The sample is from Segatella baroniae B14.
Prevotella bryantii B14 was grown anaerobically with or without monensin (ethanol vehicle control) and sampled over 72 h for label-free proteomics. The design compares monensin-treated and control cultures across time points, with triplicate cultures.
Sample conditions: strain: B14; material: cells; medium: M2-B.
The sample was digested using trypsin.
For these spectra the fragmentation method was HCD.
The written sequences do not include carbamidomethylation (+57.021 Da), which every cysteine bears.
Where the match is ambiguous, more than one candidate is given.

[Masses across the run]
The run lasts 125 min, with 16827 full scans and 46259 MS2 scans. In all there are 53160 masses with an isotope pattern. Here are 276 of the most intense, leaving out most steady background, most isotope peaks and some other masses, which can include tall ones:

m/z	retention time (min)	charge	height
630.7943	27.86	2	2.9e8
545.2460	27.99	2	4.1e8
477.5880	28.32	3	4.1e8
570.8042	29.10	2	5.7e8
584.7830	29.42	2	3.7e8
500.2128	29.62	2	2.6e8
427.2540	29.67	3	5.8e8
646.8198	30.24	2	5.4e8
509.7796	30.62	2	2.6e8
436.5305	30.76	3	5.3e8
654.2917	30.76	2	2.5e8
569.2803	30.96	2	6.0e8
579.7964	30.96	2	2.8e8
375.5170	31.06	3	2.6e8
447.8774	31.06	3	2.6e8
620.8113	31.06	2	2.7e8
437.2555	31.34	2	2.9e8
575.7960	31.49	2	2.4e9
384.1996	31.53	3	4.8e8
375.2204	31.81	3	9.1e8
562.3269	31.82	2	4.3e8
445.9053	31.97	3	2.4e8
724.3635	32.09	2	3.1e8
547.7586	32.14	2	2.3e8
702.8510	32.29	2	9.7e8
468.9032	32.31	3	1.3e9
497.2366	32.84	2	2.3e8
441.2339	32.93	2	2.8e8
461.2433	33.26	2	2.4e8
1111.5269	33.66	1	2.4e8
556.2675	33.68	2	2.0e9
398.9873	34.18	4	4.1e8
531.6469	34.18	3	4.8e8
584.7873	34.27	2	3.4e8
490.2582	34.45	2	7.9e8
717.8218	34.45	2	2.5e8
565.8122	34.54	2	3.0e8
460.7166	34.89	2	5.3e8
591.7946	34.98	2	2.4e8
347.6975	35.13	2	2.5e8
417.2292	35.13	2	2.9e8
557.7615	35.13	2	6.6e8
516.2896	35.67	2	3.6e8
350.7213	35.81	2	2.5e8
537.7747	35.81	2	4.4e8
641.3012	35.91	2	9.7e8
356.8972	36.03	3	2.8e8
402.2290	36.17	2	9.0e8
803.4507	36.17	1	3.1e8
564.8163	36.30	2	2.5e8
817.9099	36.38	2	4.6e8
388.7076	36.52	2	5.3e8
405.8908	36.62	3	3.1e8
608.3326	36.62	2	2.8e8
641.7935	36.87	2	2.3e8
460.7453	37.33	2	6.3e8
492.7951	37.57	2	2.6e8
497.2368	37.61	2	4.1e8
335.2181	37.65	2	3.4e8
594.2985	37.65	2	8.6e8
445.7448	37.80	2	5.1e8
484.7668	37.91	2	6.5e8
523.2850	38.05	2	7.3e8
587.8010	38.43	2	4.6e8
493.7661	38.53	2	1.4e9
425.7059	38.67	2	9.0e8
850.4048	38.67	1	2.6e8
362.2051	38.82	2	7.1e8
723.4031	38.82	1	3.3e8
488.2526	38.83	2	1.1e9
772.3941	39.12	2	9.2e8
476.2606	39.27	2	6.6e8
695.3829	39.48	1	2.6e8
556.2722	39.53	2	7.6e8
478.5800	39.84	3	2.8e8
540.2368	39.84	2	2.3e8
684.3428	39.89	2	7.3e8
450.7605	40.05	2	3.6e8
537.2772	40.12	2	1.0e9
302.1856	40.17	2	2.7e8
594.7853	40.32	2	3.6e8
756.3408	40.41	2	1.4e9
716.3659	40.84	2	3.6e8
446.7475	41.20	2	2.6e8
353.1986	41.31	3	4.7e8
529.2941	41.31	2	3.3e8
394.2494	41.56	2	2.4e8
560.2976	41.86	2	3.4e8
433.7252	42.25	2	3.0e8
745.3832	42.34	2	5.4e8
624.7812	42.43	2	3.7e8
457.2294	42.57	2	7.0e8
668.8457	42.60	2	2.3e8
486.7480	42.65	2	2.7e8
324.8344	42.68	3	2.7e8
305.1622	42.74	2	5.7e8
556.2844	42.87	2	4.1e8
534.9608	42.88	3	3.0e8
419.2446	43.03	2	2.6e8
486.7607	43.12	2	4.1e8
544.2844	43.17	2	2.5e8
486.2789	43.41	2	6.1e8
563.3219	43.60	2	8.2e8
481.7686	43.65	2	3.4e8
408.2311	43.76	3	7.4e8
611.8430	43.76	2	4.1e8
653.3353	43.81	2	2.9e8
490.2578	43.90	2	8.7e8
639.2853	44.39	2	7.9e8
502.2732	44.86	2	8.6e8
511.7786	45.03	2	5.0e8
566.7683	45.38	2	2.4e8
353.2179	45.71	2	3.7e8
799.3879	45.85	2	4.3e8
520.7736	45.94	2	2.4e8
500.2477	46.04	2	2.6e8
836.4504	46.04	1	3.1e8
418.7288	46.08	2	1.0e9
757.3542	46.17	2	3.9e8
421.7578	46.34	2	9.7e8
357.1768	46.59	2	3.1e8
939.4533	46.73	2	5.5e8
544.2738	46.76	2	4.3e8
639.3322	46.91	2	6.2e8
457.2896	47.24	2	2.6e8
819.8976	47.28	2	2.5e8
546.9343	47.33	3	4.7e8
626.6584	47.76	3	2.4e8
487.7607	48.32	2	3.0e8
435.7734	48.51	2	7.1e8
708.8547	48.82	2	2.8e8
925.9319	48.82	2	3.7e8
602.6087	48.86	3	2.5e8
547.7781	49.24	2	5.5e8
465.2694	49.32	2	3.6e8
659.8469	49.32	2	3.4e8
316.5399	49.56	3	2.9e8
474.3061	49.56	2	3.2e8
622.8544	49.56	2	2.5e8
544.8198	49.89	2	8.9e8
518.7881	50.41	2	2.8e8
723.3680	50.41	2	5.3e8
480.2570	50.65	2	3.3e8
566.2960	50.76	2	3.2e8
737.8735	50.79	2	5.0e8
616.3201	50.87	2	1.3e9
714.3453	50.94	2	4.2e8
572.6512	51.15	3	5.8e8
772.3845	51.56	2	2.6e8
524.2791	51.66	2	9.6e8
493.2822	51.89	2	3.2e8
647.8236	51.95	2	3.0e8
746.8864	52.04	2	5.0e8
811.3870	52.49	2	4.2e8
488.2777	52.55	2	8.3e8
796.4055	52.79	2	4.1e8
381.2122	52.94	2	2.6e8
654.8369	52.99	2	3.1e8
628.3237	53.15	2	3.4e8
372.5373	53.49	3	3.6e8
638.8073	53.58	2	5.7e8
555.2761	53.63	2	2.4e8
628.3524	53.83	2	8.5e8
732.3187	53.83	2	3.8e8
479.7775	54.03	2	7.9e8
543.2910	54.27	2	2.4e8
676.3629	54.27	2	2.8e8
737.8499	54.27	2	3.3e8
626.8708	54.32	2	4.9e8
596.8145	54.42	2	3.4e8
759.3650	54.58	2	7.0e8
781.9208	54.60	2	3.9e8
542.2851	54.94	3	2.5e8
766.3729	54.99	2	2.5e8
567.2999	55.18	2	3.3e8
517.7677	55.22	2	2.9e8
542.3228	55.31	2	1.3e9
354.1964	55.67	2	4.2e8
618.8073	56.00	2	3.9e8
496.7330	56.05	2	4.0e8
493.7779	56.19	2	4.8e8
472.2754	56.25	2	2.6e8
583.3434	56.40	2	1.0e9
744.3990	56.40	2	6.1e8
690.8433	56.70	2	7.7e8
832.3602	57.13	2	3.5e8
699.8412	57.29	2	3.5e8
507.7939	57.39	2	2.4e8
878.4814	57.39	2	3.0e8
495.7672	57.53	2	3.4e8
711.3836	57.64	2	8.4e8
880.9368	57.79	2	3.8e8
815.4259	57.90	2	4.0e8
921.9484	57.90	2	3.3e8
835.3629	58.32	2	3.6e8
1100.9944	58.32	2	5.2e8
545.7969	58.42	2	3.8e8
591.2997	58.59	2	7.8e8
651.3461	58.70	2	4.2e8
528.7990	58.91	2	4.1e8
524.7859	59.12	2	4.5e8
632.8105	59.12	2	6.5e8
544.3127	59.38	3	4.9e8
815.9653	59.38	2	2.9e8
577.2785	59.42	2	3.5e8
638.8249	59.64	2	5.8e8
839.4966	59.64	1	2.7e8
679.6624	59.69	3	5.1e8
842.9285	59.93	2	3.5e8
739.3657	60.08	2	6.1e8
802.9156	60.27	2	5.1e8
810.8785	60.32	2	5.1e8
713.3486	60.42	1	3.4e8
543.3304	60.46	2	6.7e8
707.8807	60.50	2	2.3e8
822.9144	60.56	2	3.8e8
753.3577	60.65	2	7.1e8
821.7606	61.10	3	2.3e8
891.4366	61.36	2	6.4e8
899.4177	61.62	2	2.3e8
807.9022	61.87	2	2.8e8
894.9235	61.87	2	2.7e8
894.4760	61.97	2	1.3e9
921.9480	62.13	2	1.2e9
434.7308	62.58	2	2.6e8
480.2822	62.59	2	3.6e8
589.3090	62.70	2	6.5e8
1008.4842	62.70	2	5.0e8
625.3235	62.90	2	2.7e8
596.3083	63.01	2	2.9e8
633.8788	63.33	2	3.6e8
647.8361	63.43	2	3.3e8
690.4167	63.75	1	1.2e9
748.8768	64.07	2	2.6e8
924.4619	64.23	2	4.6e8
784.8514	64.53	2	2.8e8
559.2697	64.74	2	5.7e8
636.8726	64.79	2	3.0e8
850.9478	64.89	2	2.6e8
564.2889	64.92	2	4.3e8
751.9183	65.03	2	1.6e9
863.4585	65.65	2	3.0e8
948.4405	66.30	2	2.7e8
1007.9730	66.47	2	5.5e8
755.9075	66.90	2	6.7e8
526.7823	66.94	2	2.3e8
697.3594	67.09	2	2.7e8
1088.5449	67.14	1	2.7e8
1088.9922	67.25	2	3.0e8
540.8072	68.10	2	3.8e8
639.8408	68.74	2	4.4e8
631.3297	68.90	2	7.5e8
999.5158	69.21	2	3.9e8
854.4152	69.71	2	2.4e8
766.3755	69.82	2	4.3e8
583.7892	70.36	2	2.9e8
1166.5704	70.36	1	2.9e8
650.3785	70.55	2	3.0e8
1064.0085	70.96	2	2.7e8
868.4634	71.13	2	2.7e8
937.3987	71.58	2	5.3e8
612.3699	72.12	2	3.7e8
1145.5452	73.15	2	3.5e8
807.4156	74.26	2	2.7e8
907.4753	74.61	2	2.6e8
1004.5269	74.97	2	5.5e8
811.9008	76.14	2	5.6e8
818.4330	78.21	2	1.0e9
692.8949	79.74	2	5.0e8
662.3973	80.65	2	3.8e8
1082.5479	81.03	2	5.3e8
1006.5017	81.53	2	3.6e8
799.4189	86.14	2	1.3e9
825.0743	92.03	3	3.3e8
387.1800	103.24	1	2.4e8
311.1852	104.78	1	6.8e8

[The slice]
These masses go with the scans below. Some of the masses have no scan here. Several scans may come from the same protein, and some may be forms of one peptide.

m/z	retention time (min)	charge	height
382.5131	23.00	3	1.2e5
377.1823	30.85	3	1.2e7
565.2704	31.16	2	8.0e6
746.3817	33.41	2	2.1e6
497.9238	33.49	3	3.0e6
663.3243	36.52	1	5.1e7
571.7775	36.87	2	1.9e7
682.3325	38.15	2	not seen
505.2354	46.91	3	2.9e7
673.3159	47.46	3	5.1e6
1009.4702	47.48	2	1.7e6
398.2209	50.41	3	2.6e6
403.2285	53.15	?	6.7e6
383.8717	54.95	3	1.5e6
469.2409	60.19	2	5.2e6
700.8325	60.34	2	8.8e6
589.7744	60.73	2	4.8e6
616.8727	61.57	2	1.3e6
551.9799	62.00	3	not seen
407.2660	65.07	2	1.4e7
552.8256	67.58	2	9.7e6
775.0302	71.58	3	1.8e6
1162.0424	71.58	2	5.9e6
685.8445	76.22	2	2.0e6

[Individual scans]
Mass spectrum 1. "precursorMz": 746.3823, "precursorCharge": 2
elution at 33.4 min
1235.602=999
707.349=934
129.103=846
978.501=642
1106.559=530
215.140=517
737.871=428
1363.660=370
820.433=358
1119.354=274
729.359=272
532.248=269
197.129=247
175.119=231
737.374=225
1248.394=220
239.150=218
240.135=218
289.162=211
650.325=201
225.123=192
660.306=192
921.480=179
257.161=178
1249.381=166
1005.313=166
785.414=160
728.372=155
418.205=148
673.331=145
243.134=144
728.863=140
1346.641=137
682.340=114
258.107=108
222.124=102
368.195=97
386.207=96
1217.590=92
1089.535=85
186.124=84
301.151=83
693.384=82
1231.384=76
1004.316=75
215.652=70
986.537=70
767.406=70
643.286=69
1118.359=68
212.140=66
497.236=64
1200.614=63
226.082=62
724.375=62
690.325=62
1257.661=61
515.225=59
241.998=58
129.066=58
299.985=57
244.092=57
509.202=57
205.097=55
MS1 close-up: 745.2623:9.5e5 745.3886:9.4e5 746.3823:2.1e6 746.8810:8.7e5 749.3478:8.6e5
Candidate peptides:
1) KQEQGTIGPNTYR [99%]
Peak identities: 175.119 [y1], 197.129 [internal TI-18], 215.140 [internal TI], 239.150 [b2-18], 240.135 [b2-17], 257.161 [b2], 258.107 [internal QE], 368.195 [b3-18], 386.207 [b3], 497.236 [b4-17], 650.325 [y5], 673.331 [y12-18(2+)], 682.340 [y12(2+)], 690.325 [y6-17], 707.349 [y6], 737.374 [parent-18(2+)], 737.871 [parent-17(2+)], 767.406 [b7-18], 785.414 [b7], 820.433 [y7], 921.480 [y8], 978.501 [y9], 1089.535 [y10-17], 1106.559 [y10], 1217.590 [y11-18], 1235.602 [y11], 1346.641 [y12-17], 1363.660 [y12]

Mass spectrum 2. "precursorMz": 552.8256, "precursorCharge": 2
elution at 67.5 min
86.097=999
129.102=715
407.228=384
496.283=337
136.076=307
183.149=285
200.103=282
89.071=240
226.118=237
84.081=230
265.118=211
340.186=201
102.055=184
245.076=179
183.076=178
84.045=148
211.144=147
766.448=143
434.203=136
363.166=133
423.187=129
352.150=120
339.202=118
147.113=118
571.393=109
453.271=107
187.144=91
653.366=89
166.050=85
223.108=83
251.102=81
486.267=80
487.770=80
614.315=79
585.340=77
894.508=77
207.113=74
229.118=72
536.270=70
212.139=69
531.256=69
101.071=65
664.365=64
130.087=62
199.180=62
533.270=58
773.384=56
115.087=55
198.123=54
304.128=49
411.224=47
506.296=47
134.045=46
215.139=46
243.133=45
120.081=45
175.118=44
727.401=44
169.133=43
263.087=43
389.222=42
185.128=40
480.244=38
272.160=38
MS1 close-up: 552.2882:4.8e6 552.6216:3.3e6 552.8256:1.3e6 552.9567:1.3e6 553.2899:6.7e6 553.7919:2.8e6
Candidate peptides:
1) IPQIFVPYK [99%]
Peak identities: 84.045 [imm(Q-17)], 84.081 [imm(K-17)], 86.097 [imm(L/I)], 101.071 [imm(Q)], 120.081 [imm(F)], 129.102 [y1-18], 130.087 [y1-17], 136.076 [imm(Y)], 147.113 [y1], 183.149 [a2], 211.144 [b2], 339.202 [b3], 407.228 [y3], 486.267 [internal PQIF], 487.770 [y8-17(2+)], 496.283 [y8(2+)], 506.296 [y4], 585.340 [internal PQIFV], 653.366 [y5], 766.448 [y6], 894.508 [y7]

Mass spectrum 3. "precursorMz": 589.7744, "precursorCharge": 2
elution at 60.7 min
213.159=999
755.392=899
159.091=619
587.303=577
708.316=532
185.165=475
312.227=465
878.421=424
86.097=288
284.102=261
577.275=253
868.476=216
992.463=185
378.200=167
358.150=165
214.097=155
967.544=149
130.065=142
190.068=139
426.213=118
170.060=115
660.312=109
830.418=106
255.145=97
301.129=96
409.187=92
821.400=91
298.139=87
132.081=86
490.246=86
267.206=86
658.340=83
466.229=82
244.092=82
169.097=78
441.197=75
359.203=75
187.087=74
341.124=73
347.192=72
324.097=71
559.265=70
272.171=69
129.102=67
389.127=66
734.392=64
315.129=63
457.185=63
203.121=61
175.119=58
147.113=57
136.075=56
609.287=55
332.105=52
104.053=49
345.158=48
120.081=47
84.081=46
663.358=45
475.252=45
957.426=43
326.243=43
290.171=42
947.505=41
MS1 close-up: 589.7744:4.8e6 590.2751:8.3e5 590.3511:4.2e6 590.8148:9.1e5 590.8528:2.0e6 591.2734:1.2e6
Candidate peptides:
1) WNGIMSMSPR [99%]
Peak identities: 86.097 [imm(L/I)], 104.053 [imm(M)], 159.091 [imm(W)], 175.119 [y1], 255.145 [y2-17], 272.171 [y2], 284.102 [b2-17], 301.129 [b2], 341.124 [b3-17], 358.150 [b3], 359.203 [y3], 490.246 [y4], 559.265 [y5-18], 577.275 [y5], 708.316 [y6], 821.400 [y7], 878.421 [y8], 992.463 [y9]

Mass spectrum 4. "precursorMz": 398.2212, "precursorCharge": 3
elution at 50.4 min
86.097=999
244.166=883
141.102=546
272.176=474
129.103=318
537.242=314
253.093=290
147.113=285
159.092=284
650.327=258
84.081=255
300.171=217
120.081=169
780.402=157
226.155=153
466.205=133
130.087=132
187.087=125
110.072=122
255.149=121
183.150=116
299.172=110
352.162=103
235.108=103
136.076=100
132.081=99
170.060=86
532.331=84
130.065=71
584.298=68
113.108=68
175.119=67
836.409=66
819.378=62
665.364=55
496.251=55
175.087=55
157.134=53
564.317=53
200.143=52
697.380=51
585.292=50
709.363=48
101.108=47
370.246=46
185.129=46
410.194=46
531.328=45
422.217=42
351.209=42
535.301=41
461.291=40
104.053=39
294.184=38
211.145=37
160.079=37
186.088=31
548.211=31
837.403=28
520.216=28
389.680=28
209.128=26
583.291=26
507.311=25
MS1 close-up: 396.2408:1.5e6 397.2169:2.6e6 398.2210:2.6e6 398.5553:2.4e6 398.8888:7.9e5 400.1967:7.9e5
Candidate peptides:
1) IWIANVHDPK [99%]
Peak identities: 84.081 [imm(K-17)], 86.097 [imm(L/I)], 101.108 [imm(K)], 110.072 [imm(H)], 129.103 [y1-18], 130.087 [y1-17], 147.113 [y1], 157.134 [internal IA-28], 159.092 [imm(W)], 185.129 [internal IA], 186.088 [internal AN], 226.155 [y2-18], 244.166 [y2], 253.093 [internal HD], 272.176 [a2], 299.172 [internal IAN], 300.171 [b2], 352.162 [internal VHD], 422.217 [internal ANVH], 466.205 [internal NVHD], 496.251 [y4], 709.363 [y6], 780.402 [y7]

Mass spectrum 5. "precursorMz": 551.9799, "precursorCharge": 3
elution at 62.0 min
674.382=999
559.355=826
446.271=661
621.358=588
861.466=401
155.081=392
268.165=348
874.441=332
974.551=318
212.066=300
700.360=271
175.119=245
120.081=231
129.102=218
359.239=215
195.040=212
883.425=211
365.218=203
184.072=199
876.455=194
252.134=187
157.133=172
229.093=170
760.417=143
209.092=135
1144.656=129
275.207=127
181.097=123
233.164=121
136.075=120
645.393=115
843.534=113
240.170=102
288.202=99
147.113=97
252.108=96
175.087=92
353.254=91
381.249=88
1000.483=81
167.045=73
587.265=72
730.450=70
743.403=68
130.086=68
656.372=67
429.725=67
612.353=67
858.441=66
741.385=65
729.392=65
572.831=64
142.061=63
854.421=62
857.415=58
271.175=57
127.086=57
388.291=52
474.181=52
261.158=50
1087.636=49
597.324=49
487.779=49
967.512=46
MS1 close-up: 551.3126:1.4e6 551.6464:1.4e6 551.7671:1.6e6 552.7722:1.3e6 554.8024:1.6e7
Candidate peptides:
1) EPALPGILTDEQIKK with an M+2 precursor [99%]
Peak identities: 129.102 [y1-18], 130.086 [y1-17], 147.113 [y1], 209.092 [b2-18], 268.165 [internal LPG], 275.207 [y2], 381.249 [internal LPGI], 388.291 [y3], 474.181 [internal TDEQ], 487.779 [y8(2+)], 572.831 [y10(2+)], 597.324 [internal PGILTD], 612.353 [y11-18(2+)], 621.358 [y11(2+)], 645.393 [y5], 760.417 [y6], 861.466 [y7], 974.551 [y8], 1087.636 [y9], 1144.656 [y10]

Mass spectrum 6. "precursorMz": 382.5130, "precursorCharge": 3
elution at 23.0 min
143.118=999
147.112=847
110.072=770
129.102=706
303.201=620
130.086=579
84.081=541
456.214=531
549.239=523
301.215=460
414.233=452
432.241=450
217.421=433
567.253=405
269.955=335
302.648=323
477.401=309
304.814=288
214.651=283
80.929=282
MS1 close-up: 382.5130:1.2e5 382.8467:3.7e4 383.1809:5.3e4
Candidate peptides:
1) GIHDGSM(ox)EGVK [90%]
Peak identities: 84.081 [imm(K-17)], 110.072 [imm(H)], 129.102 [y1-18], 130.086 [y1-17], 143.118 [a2], 147.112 [y1], 303.201 [y3], 414.233 [y4-18], 432.241 [y4], 549.239 [b6-18], 567.253 [b6]

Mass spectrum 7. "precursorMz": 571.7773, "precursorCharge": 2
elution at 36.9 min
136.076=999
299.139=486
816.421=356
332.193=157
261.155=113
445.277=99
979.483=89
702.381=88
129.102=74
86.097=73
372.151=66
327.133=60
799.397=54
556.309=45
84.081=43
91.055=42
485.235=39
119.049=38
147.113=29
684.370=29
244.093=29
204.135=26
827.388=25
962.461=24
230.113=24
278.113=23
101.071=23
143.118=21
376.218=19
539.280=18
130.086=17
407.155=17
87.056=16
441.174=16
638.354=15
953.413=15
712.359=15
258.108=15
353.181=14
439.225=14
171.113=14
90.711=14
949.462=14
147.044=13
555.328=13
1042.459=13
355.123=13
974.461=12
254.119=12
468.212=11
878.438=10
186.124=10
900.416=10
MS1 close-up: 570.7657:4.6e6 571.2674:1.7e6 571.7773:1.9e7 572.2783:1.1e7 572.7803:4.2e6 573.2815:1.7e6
Candidate peptides:
1) YYNEQLAGGK [99%]
Peak identities: 84.081 [imm(K-17)], 86.097 [imm(L/I)], 87.056 [imm(N)], 101.071 [imm(Q)], 129.102 [y1-18], 130.086 [y1-17], 136.076 [imm(Y)], 147.113 [y1], 186.124 [y2-18], 204.135 [y2], 230.113 [internal EQ-28], 244.093 [internal NE], 258.108 [internal EQ], 261.155 [y3], 278.113 [internal YN], 299.139 [a2], 327.133 [b2], 332.193 [y4], 372.151 [internal NEQ], 407.155 [internal YNE], 441.174 [b3], 445.277 [y5], 485.235 [internal NEQL], 556.309 [y6-17], 684.370 [y7-18], 702.381 [y7], 799.397 [y8-17], 816.421 [y8], 962.461 [y9-17], 979.483 [y9]

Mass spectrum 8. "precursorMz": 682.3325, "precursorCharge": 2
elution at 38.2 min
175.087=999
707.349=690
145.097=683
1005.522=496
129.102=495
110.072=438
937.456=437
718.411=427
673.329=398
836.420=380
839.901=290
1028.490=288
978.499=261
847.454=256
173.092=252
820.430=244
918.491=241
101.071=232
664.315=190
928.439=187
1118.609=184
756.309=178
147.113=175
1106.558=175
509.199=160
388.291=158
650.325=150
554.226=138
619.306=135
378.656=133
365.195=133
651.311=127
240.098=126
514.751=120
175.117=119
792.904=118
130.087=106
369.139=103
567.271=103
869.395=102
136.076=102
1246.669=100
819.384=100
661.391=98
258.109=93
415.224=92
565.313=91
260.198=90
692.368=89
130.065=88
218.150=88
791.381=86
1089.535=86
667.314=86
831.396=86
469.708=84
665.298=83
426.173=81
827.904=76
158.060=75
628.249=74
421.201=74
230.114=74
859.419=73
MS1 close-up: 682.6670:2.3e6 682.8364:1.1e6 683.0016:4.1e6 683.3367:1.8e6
Relative to scan 1, this peptide measures about 128.10 Da lighter. Shared peaks include scan 1's y1, y5, y6, y7, y9 and y10. Moved by the same mass: that scan's b3 to 258.109 (b2 here).
Candidate peptides:
1) QEQGTIGPNTYR [99%]
Peak identities: 101.071 [a1], 136.076 [imm(Y)], 175.117 [y1], 230.114 [a2], 240.098 [b2-18], 258.109 [b2], 369.139 [b3-17], 650.325 [y5], 673.329 [parent-18(2+)], 707.349 [y6], 820.430 [y7], 978.499 [y9], 1089.535 [y10-17], 1106.558 [y10]

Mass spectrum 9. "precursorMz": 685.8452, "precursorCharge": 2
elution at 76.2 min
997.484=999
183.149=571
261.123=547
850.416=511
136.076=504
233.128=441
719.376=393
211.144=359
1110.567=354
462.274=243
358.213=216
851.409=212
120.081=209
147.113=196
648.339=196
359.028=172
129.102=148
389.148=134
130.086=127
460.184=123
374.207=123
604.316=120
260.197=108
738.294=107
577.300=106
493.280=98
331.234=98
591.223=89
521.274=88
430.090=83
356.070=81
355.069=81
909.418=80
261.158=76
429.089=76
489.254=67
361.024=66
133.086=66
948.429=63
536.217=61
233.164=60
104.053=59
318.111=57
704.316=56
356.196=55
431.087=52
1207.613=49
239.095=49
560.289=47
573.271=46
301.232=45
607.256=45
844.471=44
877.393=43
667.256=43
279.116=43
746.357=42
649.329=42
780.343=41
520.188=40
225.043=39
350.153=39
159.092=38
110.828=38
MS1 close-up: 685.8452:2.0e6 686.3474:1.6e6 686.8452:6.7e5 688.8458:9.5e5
Candidate peptides:
1) YPIFMAADMAIK [99%]
Peak identities: 104.053 [imm(M)], 120.081 [imm(F)], 129.102 [y1-18], 130.086 [y1-17], 136.076 [imm(Y)], 147.113 [y1], 183.149 [internal PI-28], 211.144 [internal PI], 233.128 [a2], 233.164 [internal IF-28], 260.197 [y2], 261.123 [b2], 261.158 [internal IF], 279.116 [internal FM], 318.111 [internal ADM], 331.234 [y3], 350.153 [internal FMA], 356.196 [b3-18], 358.213 [internal PIF], 374.207 [b3], 389.148 [internal MAAD], 462.274 [y4], 489.254 [internal PIFM], 493.280 [a4], 521.274 [b4], 560.289 [internal PIFMA], 577.300 [y5], 604.316 [y11(2+)], 648.339 [y6], 719.376 [y7], 850.416 [y8], 909.418 [b8], 997.484 [y9], 1110.567 [y10], 1207.613 [y11]

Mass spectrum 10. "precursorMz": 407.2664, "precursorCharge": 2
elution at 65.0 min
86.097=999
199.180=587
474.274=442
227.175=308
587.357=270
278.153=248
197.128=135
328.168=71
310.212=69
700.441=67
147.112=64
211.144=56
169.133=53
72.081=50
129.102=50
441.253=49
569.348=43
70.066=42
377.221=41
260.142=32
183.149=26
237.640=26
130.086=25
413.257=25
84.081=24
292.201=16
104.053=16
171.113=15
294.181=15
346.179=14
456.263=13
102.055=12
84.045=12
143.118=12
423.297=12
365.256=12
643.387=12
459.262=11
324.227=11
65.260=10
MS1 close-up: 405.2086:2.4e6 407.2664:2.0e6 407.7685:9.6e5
Candidate peptides:
1) LLLPVMK [99%]
Peak identities: 70.066 [imm(P)], 72.081 [imm(V)], 84.081 [imm(K-17)], 86.097 [imm(L/I)], 104.053 [imm(M)], 129.102 [y1-18], 130.086 [y1-17], 147.112 [y1], 169.133 [internal PV-28], 183.149 [internal LP-28], 197.128 [internal PV], 199.180 [a2], 211.144 [internal LP], 227.175 [b2], 237.640 [y4(2+)], 260.142 [y2-18], 278.153 [y2], 294.181 [y5(2+)], 310.212 [internal LPV], 324.227 [internal LLP], 328.168 [internal PVM], 377.221 [y3], 423.297 [internal LLPV], 441.253 [internal LPVM], 456.263 [y4-18], 474.274 [y4], 587.357 [y5], 700.441 [y6]

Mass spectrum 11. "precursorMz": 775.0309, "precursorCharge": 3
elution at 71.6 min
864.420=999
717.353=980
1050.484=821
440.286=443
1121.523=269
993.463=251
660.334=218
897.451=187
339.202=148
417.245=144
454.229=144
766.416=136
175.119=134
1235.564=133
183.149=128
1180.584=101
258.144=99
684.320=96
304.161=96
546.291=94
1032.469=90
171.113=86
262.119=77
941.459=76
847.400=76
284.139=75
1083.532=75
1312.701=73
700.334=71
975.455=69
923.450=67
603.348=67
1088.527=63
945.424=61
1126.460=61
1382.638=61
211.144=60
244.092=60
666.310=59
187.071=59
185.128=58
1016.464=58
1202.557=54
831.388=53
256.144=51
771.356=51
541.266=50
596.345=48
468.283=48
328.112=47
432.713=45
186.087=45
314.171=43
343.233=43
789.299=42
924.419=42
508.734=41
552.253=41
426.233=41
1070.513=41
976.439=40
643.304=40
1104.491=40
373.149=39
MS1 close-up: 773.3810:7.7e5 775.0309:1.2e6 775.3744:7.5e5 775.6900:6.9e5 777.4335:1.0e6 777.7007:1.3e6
Candidate peptides:
1) GLSPIQDTEFNAGEFGNEIER [99%]
Peak identities: 171.113 [b2], 175.119 [y1], 183.149 [internal PI-28], 186.087 [internal NA], 187.071 [internal GE], 211.144 [internal PI], 244.092 [internal QD], 258.144 [b3], 262.119 [internal FN], 304.161 [y2], 339.202 [internal PIQ], 417.245 [y3], 426.233 [internal SPIQ], 432.713 [y7(2+)], 440.286 [a5], 454.229 [internal PIQD], 468.283 [b5], 546.291 [y4], 596.345 [b6], 643.304 [y5-17], 660.334 [y5], 684.320 [internal PIQDTE], 717.353 [y6], 847.400 [y7-17], 864.420 [y7], 923.450 [b9-18], 941.459 [b9], 975.455 [y8-18], 976.439 [y8-17], 993.463 [y8], 1032.469 [y9-18], 1050.484 [y9], 1070.513 [b10-18], 1088.527 [b10], 1104.491 [y10-17], 1121.523 [y10], 1235.564 [y11], 1382.638 [y12]

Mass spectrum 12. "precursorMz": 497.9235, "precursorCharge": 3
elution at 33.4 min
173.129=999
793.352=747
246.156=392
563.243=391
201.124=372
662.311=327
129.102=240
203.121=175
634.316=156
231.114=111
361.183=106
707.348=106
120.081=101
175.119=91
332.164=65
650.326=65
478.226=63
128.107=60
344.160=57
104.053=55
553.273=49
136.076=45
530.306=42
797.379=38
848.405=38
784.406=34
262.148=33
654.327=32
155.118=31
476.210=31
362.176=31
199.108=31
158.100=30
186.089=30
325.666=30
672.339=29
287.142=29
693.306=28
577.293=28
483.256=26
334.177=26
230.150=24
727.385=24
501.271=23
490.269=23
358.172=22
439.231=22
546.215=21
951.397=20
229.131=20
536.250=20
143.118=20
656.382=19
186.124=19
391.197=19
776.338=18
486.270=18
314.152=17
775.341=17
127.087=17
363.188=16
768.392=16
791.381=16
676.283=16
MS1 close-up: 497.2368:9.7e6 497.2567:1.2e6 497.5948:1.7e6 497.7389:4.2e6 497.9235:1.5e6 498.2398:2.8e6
Same neutral mass as scan 1, in a different charge state and at about the same time. Shared peaks include scan 1's y1, y5 and y6.
Candidate peptides:
1) KQEQGTIGPNTYR [90%]
Peak identities: 120.081 [b2-18(2+)], 136.076 [imm(Y)], 175.119 [y1], 325.666 [y5(2+)], 439.231 [y3], 536.250 [y4-17], 553.273 [y4], 650.326 [y5], 654.327 [b6-18], 707.348 [y6], 768.392 [b7-17]
Probably mixed in: TVMVSDDAR, 2+, precursor 497.24. Ions: 201.124 [b2], 246.156 [y2], 332.164 [b3], 361.183 [y3], 476.210 [y4], 563.243 [y5], 662.311 [y6], 793.352 [y7]

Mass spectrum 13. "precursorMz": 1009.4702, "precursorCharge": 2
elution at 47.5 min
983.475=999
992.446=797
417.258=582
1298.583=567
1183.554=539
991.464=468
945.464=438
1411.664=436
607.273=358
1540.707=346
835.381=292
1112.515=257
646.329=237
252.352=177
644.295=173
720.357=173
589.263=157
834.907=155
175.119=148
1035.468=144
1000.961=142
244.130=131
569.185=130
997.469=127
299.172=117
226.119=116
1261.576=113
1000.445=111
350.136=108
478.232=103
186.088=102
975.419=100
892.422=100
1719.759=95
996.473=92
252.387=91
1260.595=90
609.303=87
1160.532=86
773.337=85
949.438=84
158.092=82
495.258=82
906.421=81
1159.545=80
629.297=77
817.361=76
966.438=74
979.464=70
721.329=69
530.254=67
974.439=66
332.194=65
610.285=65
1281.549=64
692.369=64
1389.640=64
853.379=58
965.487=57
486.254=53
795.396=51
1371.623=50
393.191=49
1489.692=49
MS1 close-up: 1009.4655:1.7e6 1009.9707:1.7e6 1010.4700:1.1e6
Candidate peptides:
1) YADKEIDAEPLENHMSR [99%]
Peak identities: 158.092 [y1-17], 175.119 [y1], 244.130 [internal DK], 350.136 [b3], 393.191 [y3], 478.232 [b4], 486.254 [internal DKEI], 530.254 [y4], 589.263 [b5-18], 607.273 [b5], 644.295 [y5], 720.357 [b6], 773.337 [y6], 834.907 [y14(2+)], 835.381 [b7], 892.422 [y15(2+)], 906.421 [b8], 983.475 [y8], 1000.961 [parent-17(2+)], 1035.468 [b9], 1112.515 [y9], 1183.554 [y10], 1281.549 [y11-17], 1298.583 [y11], 1411.664 [y12], 1540.707 [y13]

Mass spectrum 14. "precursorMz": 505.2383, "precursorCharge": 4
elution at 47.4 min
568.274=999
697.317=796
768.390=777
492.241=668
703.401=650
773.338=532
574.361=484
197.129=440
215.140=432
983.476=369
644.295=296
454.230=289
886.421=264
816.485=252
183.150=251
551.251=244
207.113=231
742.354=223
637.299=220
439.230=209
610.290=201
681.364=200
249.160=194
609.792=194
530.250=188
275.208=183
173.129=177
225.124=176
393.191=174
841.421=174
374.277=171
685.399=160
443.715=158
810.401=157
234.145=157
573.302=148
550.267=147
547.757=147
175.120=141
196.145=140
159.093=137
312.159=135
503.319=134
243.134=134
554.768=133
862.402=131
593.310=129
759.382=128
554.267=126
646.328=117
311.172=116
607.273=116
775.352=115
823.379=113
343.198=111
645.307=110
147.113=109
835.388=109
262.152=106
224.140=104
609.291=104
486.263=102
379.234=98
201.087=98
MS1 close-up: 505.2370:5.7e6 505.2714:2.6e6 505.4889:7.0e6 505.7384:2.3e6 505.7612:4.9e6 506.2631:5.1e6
Same neutral mass as scan 13, at another charge and at about the same time. The peaks in common include scan 13's b5, b7, y1, y3, y4, y5, y6 and y8.
Candidate peptides:
1) YADKEIDAEPLENHMSR [99%]
Peak identities: 175.120 [y1], 207.113 [a2], 262.152 [y2], 393.191 [y3], 443.715 [y7(2+)], 454.230 [internal PLEN], 492.241 [y8(2+)], 530.250 [y4], 547.757 [y9-18(2+)], 607.273 [b5], 644.295 [y5], 773.338 [y6], 835.388 [b7], 886.421 [y7], 983.476 [y8]

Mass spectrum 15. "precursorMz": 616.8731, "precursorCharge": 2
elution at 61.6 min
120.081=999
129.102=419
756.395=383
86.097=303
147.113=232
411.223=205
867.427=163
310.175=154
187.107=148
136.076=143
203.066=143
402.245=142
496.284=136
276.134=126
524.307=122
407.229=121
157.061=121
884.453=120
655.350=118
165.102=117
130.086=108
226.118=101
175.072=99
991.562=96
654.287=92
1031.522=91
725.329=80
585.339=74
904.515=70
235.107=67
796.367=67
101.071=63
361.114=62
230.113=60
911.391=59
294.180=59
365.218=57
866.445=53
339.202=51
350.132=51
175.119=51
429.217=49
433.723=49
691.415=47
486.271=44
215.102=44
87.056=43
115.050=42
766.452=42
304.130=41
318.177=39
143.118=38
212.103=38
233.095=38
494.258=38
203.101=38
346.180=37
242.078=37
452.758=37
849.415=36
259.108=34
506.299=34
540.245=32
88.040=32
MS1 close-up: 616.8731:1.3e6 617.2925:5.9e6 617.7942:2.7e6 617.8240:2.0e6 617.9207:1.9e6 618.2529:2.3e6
Against scan 2, this peptide measures about 128.10 Da heavier. Recurring here: that scan's y1, y3, y4, y6 and y8(2+).
Candidate peptides:
1) KIPQIFVPYK [99%]
Peak identities: 86.097 [imm(L/I)], 101.071 [imm(Q)], 120.081 [imm(F)], 129.102 [y1-18], 130.086 [y1-17], 136.076 [imm(Y)], 147.113 [y1], 310.175 [y2], 339.202 [internal IPQ], 407.229 [y3], 486.271 [internal PQIF], 496.284 [y8(2+)], 506.299 [y4], 585.339 [internal PQIFV], 766.452 [y6], 991.562 [y8]
Probably mixed in: SDFQTMLTYK, 2+, precursor 617.29. Ions: 203.066 [b2], 411.223 [y3], 524.307 [y4], 655.350 [y5], 756.395 [y6], 884.453 [y7], 1031.522 [y8]

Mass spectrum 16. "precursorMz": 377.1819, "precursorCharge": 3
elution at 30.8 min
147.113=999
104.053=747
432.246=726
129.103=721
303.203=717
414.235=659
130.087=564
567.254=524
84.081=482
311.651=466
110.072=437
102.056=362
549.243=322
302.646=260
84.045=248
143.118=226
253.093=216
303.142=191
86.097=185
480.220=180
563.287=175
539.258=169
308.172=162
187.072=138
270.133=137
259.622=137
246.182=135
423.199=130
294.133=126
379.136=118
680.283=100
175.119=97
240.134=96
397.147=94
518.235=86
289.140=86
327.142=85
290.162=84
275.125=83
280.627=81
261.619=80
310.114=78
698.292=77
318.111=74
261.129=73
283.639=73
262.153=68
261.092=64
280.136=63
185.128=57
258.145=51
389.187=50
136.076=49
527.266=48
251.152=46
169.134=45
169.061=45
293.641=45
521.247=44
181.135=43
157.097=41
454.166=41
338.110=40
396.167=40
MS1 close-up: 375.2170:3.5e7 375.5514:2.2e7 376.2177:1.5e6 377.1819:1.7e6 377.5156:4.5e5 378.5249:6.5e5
Compared with scan 6, this peptide measures about 15.99 Da lighter. Recurring here: that scan's b6, y1, y3 and y4.
Candidate peptides:
1) GIHDGSMEGVK [99%]
Peak identities: 84.045 [imm(E-18)], 84.081 [imm(K-17)], 86.097 [imm(L/I)], 102.056 [imm(E)], 104.053 [imm(M)], 110.072 [imm(H)], 129.103 [y1-18], 130.087 [y1-17], 143.118 [a2], 147.113 [y1], 157.097 [internal GV], 169.061 [internal EG-18], 187.072 [internal EG], 246.182 [y2], 251.152 [internal IH], 253.093 [internal HD], 261.092 [internal ME], 275.125 [b6-18(2+)], 290.162 [b3-18], 303.203 [y3], 308.172 [b3], 310.114 [internal HDG], 318.111 [internal MEG], 397.147 [internal HDGS], 414.235 [y4-18], 423.199 [b4], 432.246 [y4], 480.220 [b5], 539.258 [a6], 549.243 [b6-18], 563.287 [y5], 567.254 [b6], 680.283 [b7-18], 698.292 [b7]

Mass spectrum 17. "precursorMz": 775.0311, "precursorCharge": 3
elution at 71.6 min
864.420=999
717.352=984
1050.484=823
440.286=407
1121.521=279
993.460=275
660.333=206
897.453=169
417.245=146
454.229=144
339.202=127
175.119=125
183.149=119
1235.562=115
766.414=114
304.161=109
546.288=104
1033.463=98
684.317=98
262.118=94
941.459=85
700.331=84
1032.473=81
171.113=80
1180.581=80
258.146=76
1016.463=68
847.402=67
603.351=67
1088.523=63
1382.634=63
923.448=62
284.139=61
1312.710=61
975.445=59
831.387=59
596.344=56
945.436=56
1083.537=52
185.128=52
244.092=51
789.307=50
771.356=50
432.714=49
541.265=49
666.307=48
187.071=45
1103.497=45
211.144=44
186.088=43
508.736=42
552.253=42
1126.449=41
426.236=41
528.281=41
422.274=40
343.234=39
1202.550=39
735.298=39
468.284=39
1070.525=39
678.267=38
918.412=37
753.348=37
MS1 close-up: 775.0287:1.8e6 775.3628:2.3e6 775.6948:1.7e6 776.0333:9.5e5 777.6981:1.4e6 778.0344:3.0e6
Same precursor as scan 11 and at about the same time. Shared peaks include that scan's y6, y7, y7(2+), y8, y9, y10, y11 and y12.
Candidate peptides:
1) GLSPIQDTEFNAGEFGNEIER [99%]
Peak identities: 171.113 [b2], 175.119 [y1], 183.149 [internal PI-28], 186.088 [internal NA], 187.071 [internal GE], 211.144 [internal PI], 244.092 [internal QD], 258.146 [b3], 262.118 [internal FN], 304.161 [y2], 339.202 [internal PIQ], 417.245 [y3], 426.236 [internal SPIQ], 432.714 [y7(2+)], 440.286 [a5], 454.229 [internal PIQD], 468.284 [b5], 528.281 [y4-18], 546.288 [y4], 552.253 [y10-18(2+)], 596.344 [b6], 660.333 [y5], 684.317 [internal PIQDTE], 700.331 [y6-17], 717.352 [y6], 847.402 [y7-17], 864.420 [y7], 923.448 [b9-18], 941.459 [b9], 975.445 [y8-18], 993.460 [y8], 1032.473 [y9-18], 1050.484 [y9], 1088.523 [b10], 1121.521 [y10], 1235.562 [y11], 1382.634 [y12]

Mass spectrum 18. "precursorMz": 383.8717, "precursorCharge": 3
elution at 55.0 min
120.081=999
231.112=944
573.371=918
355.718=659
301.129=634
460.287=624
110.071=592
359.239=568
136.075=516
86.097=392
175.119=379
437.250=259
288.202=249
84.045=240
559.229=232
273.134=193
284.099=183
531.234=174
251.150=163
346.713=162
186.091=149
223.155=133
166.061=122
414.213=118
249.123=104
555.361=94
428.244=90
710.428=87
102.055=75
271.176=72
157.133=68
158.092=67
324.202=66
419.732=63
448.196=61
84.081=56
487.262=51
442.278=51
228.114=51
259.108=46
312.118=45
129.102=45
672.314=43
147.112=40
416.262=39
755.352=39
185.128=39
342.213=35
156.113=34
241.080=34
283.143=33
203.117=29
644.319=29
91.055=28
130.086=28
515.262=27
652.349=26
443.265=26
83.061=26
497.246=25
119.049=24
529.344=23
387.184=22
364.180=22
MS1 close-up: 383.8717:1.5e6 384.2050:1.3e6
Candidate peptides:
1) EFYHLTAIR [99%]
Peak identities: 84.045 [imm(E-18)], 86.097 [imm(L/I)], 102.055 [a1], 110.071 [imm(H)], 120.081 [imm(F)], 136.075 [imm(Y)], 157.133 [internal AI-28], 158.092 [y1-17], 175.119 [y1], 185.128 [internal AI], 223.155 [internal HL-28], 249.123 [a2], 251.150 [internal HL], 259.108 [b2-18], 271.176 [y2-17], 273.134 [internal YH-28], 288.202 [y2], 301.129 [internal YH], 342.213 [y3-17], 346.713 [y6-18(2+)], 355.718 [y6(2+)], 359.239 [y3], 387.184 [b6-18(2+)], 414.213 [internal YHL], 428.244 [y7-18(2+)], 437.250 [y7(2+)], 442.278 [y4-18], 443.265 [y4-17], 448.196 [internal FYH], 460.287 [y4], 515.262 [internal YHLT], 555.361 [y5-18], 559.229 [b4-18], 573.371 [y5], 672.314 [b5-18], 710.428 [y6]

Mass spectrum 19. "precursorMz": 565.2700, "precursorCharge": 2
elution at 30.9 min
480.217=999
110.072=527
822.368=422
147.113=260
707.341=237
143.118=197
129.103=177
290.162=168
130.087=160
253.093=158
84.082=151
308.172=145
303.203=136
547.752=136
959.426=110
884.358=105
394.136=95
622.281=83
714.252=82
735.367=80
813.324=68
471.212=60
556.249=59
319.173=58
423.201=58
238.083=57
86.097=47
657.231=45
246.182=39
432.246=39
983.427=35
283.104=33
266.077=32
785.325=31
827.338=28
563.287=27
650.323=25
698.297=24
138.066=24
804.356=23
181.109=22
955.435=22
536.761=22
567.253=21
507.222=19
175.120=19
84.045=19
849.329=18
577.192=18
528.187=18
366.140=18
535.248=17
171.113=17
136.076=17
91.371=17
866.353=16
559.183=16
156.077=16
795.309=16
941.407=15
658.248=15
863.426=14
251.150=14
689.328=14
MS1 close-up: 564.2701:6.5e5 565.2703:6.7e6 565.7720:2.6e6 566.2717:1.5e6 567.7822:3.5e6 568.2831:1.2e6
Same neutral mass as scan 16, at another charge and at about the same time. Shared peaks include scan 16's b5, b6, b7, y1, y2, y3, y4 and y5.
Candidate peptides:
1) GIHDGSMEGVK [99%]
Peak identities: 84.045 [imm(E-18)], 84.082 [imm(K-17)], 86.097 [imm(L/I)], 110.072 [imm(H)], 129.103 [y1-18], 130.087 [y1-17], 143.118 [a2], 147.113 [y1], 171.113 [b2], 246.182 [y2], 251.150 [internal IH], 253.093 [internal HD], 290.162 [b3-18], 303.203 [y3], 308.172 [b3], 423.201 [b4], 432.246 [y4], 471.212 [y9-18(2+)], 480.217 [b5], 536.761 [y10(2+)], 563.287 [y5], 567.253 [b6], 650.323 [y6], 689.328 [y7-18], 698.297 [b7], 707.341 [y7], 804.356 [y8-18], 822.368 [y8], 827.338 [b8], 866.353 [b9-18], 884.358 [b9], 955.435 [a10], 959.426 [y9], 983.427 [b10]

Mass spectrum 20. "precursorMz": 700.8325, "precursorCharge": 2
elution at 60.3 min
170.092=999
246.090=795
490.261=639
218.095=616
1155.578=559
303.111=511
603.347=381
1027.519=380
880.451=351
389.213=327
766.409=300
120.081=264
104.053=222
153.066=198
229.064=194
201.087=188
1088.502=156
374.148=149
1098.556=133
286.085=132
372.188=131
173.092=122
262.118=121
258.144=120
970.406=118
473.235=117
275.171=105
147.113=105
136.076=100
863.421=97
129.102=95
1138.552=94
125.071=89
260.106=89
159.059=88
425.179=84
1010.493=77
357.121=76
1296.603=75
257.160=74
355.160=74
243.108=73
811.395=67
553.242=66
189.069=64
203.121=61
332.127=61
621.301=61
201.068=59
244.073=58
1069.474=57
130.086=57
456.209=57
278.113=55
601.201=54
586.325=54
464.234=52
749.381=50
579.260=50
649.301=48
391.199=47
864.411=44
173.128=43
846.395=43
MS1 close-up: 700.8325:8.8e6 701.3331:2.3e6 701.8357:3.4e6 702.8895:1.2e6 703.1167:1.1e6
Candidate peptides:
1) NMGAFNYLTNQK [99%]
Peak identities: 104.053 [imm(M)], 120.081 [imm(F)], 129.102 [y1-18], 130.086 [y1-17], 136.076 [imm(Y)], 147.113 [y1], 189.069 [internal MG], 218.095 [a2], 229.064 [b2-17], 243.108 [internal NQ], 246.090 [b2], 257.160 [y2-18], 258.144 [y2-17], 260.106 [internal MGA], 262.118 [internal FN], 275.171 [y2], 278.113 [internal NY], 286.085 [b3-17], 303.111 [b3], 357.121 [b4-17], 372.188 [y3-17], 374.148 [b4], 389.213 [y3], 391.199 [internal NYL], 425.179 [internal FNY], 473.235 [y4-17], 490.261 [y4], 603.347 [y5], 749.381 [y6-17], 766.409 [y6], 863.421 [y7-17], 880.451 [y7], 1010.493 [y8-17], 1027.519 [y8], 1098.556 [y9], 1138.552 [y10-17], 1155.578 [y10]

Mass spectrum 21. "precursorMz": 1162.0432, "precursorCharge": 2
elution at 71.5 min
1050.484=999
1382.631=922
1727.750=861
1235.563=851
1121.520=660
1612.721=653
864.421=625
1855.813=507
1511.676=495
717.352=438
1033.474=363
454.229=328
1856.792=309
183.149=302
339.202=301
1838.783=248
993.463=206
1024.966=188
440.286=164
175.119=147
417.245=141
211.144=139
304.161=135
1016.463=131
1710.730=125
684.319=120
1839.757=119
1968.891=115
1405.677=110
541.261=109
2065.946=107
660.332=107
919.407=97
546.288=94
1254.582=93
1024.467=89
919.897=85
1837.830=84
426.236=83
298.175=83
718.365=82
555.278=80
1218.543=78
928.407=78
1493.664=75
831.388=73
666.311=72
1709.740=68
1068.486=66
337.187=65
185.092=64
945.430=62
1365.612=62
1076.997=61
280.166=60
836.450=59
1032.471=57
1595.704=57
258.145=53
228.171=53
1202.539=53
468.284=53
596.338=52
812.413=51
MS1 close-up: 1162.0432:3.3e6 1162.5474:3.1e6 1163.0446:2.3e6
The same neutral mass as scan 17, in a different charge state and at about the same time. Shared peaks include that scan's y5, y6, y7, y8, y9, y10, y11 and y12.
Candidate peptides:
1) GLSPIQDTEFNAGEFGNEIER [99%]
Peak identities: 175.119 [y1], 183.149 [internal PI-28], 185.092 [internal SP], 211.144 [internal PI], 258.145 [b3], 280.166 [internal LSP-18], 298.175 [internal LSP], 304.161 [y2], 337.187 [b4-18], 339.202 [internal PIQ], 417.245 [y3], 426.236 [internal SPIQ], 440.286 [a5], 454.229 [internal PIQD], 468.284 [b5], 546.288 [y4], 555.278 [internal PIQDT], 596.338 [b6], 660.332 [y5], 684.319 [internal PIQDTE], 717.352 [y6], 812.413 [b8], 864.421 [y7], 919.407 [y16-18(2+)], 919.897 [y16-17(2+)], 928.407 [y16(2+)], 993.463 [y8], 1024.467 [y18-18(2+)], 1024.966 [y18-17(2+)], 1032.471 [y9-18], 1033.474 [y18(2+)], 1050.484 [y9], 1068.486 [y19-17(2+)], 1076.997 [y19(2+)], 1121.520 [y10], 1218.543 [y11-17], 1235.563 [y11], 1365.612 [y12-17], 1382.631 [y12], 1493.664 [y13-18], 1511.676 [y13], 1595.704 [y14-17], 1612.721 [y14], 1709.740 [y15-18], 1710.730 [y15-17], 1727.750 [y15], 1838.783 [y16-17], 1855.813 [y16], 1968.891 [y17], 2065.946 [y18]

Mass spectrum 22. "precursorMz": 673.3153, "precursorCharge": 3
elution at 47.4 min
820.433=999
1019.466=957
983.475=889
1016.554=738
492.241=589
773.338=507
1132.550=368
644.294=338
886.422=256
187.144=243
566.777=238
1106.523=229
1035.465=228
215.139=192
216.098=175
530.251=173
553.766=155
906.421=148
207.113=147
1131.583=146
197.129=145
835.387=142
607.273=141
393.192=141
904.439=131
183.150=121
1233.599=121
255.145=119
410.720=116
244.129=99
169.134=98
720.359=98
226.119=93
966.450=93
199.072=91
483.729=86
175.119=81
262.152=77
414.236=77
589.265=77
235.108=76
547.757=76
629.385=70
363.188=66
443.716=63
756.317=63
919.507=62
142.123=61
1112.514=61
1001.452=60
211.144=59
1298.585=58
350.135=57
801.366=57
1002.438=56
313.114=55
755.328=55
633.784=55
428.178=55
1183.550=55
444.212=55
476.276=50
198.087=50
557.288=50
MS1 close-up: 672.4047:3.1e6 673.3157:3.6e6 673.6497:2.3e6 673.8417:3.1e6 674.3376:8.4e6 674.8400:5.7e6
The same neutral mass as scan 14, in a different charge state and at about the same time. The peaks in common include that scan's y3, y4, y5, y6, y7, y7(2+), y8 and y8(2+).
Candidate peptides:
1) YADKEIDAEPLENHMSR [99%]
Peak identities: 175.119 [y1], 183.150 [internal PL-28], 207.113 [a2], 211.144 [internal PL], 235.108 [b2], 244.129 [internal DK], 262.152 [y2], 350.135 [b3], 393.192 [y3], 443.716 [y7(2+)], 444.212 [internal ADKE], 483.729 [y8-17(2+)], 492.241 [y8(2+)], 530.251 [y4], 547.757 [y9-18(2+)], 589.265 [b5-18], 607.273 [b5], 644.294 [y5], 720.359 [b6], 755.328 [y6-18], 756.317 [y6-17], 773.338 [y6], 835.387 [b7], 886.422 [y7], 906.421 [b8], 966.450 [y8-17], 983.475 [y8], 1035.465 [b9], 1112.514 [y9], 1183.550 [y10], 1298.585 [y11]
Probably mixed in: ITIDGNEQLTDK, 2+, precursor 673.84. Ions: 215.139 [b2], 363.188 [y3], 476.276 [y4], 904.439 [y8], 1019.466 [y9], 1132.550 [y10], 1233.599 [y11]

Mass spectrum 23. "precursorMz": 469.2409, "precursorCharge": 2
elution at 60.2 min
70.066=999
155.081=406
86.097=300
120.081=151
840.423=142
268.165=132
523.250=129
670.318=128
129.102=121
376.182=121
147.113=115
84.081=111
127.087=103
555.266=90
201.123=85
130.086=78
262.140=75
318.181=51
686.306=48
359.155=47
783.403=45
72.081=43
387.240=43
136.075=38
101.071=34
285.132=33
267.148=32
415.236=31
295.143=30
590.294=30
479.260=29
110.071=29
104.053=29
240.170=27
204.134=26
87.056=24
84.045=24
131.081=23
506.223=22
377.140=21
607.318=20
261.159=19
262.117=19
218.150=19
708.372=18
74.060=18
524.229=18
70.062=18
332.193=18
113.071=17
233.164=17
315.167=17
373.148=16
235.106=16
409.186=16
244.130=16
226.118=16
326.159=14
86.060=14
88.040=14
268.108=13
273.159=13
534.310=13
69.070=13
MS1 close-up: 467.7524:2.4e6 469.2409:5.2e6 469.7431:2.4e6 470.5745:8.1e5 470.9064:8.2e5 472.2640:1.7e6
Candidate peptides:
1) PGLFFNDK [99%]
Peak identities: 70.066 [imm(P)], 84.081 [imm(K-17)], 86.097 [imm(L/I)], 87.056 [imm(N)], 88.040 [imm(D)], 120.081 [imm(F)], 127.087 [a2], 129.102 [y1-18], 130.086 [y1-17], 147.113 [y1], 155.081 [b2], 233.164 [internal LF-28], 240.170 [a3], 244.130 [y2-18], 261.159 [internal LF], 262.117 [internal FN], 262.140 [y2], 267.148 [internal FF-28], 268.165 [b3], 295.143 [internal FF], 318.181 [internal GLF], 359.155 [y3-17], 376.182 [y3], 387.240 [a4], 409.186 [internal FFN], 415.236 [b4], 506.223 [y4-17], 523.250 [y4], 670.318 [y5], 783.403 [y6], 840.423 [y7]

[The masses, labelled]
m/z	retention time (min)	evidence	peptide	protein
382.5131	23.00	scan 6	GIHDGSM(ox)EGVK	Gylcosyl hydrolase 115 C-terminal domain-containing protein (D8DVJ8)
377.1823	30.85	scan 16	GIHDGSMEGVK	Gylcosyl hydrolase 115 C-terminal domain-containing protein (D8DVJ8)
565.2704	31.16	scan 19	GIHDGSMEGVK	Gylcosyl hydrolase 115 C-terminal domain-containing protein (D8DVJ8)
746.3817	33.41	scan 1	KQEQGTIGPNTYR	Gylcosyl hydrolase 115 C-terminal domain-containing protein (D8DVJ8)
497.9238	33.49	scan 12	KQEQGTIGPNTYR	Gylcosyl hydrolase 115 C-terminal domain-containing protein (D8DVJ8)
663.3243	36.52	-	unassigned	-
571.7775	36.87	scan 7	YYNEQLAGGK	Gylcosyl hydrolase 115 C-terminal domain-containing protein (D8DVJ8)
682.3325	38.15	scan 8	QEQGTIGPNTYR	Gylcosyl hydrolase 115 C-terminal domain-containing protein (D8DVJ8)
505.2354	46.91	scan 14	YADKEIDAEPLENHMSR	Gylcosyl hydrolase 115 C-terminal domain-containing protein (D8DVJ8)
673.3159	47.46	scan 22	YADKEIDAEPLENHMSR	Gylcosyl hydrolase 115 C-terminal domain-containing protein (D8DVJ8)
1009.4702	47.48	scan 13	YADKEIDAEPLENHMSR	Gylcosyl hydrolase 115 C-terminal domain-containing protein (D8DVJ8)
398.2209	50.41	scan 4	IWIANVHDPK	Gylcosyl hydrolase 115 C-terminal domain-containing protein (D8DVJ8)
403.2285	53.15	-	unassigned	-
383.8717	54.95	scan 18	EFYHLTAIR	Gylcosyl hydrolase 115 C-terminal domain-containing protein (D8DVJ8)
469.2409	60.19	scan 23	PGLFFNDK	Gylcosyl hydrolase 115 C-terminal domain-containing protein (D8DVJ8)
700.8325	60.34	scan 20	NMGAFNYLTNQK	Gylcosyl hydrolase 115 C-terminal domain-containing protein (D8DVJ8)
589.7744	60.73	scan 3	WNGIMSMSPR	Gylcosyl hydrolase 115 C-terminal domain-containing protein (D8DVJ8)
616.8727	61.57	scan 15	KIPQIFVPYK	Gylcosyl hydrolase 115 C-terminal domain-containing protein (D8DVJ8)
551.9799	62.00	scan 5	EPALPGILTDEQIKK with an M+2 precursor	Gylcosyl hydrolase 115 C-terminal domain-containing protein (D8DVJ8)
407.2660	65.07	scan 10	LLLPVMK	Gylcosyl hydrolase 115 C-terminal domain-containing protein (D8DVJ8)
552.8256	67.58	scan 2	IPQIFVPYK	Gylcosyl hydrolase 115 C-terminal domain-containing protein (D8DVJ8)
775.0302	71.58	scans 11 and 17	GLSPIQDTEFNAGEFGNEIER	Gylcosyl hydrolase 115 C-terminal domain-containing protein (D8DVJ8)
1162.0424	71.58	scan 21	GLSPIQDTEFNAGEFGNEIER	Gylcosyl hydrolase 115 C-terminal domain-containing protein (D8DVJ8)
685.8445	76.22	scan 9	YPIFMAADMAIK	Gylcosyl hydrolase 115 C-terminal domain-containing protein (D8DVJ8)

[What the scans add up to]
- Scans 1, 2, 3, 4, 5, 6, 7, 8, 9, 10, 11, 12, 13, 14, 15, 16, 17, 18, 19, 20, 21, 22 and 23: 16 peptides of Gylcosyl hydrolase 115 C-terminal domain-containing protein (PBR_1604, D8DVJ8, Segatella baroniae). These scans cover residues 193-205, 267-278, 304-314, 344-353, 437-446, 489-504, 524-544, 577-588, 601-608, 630-649 and 656-687 of its 835 residues.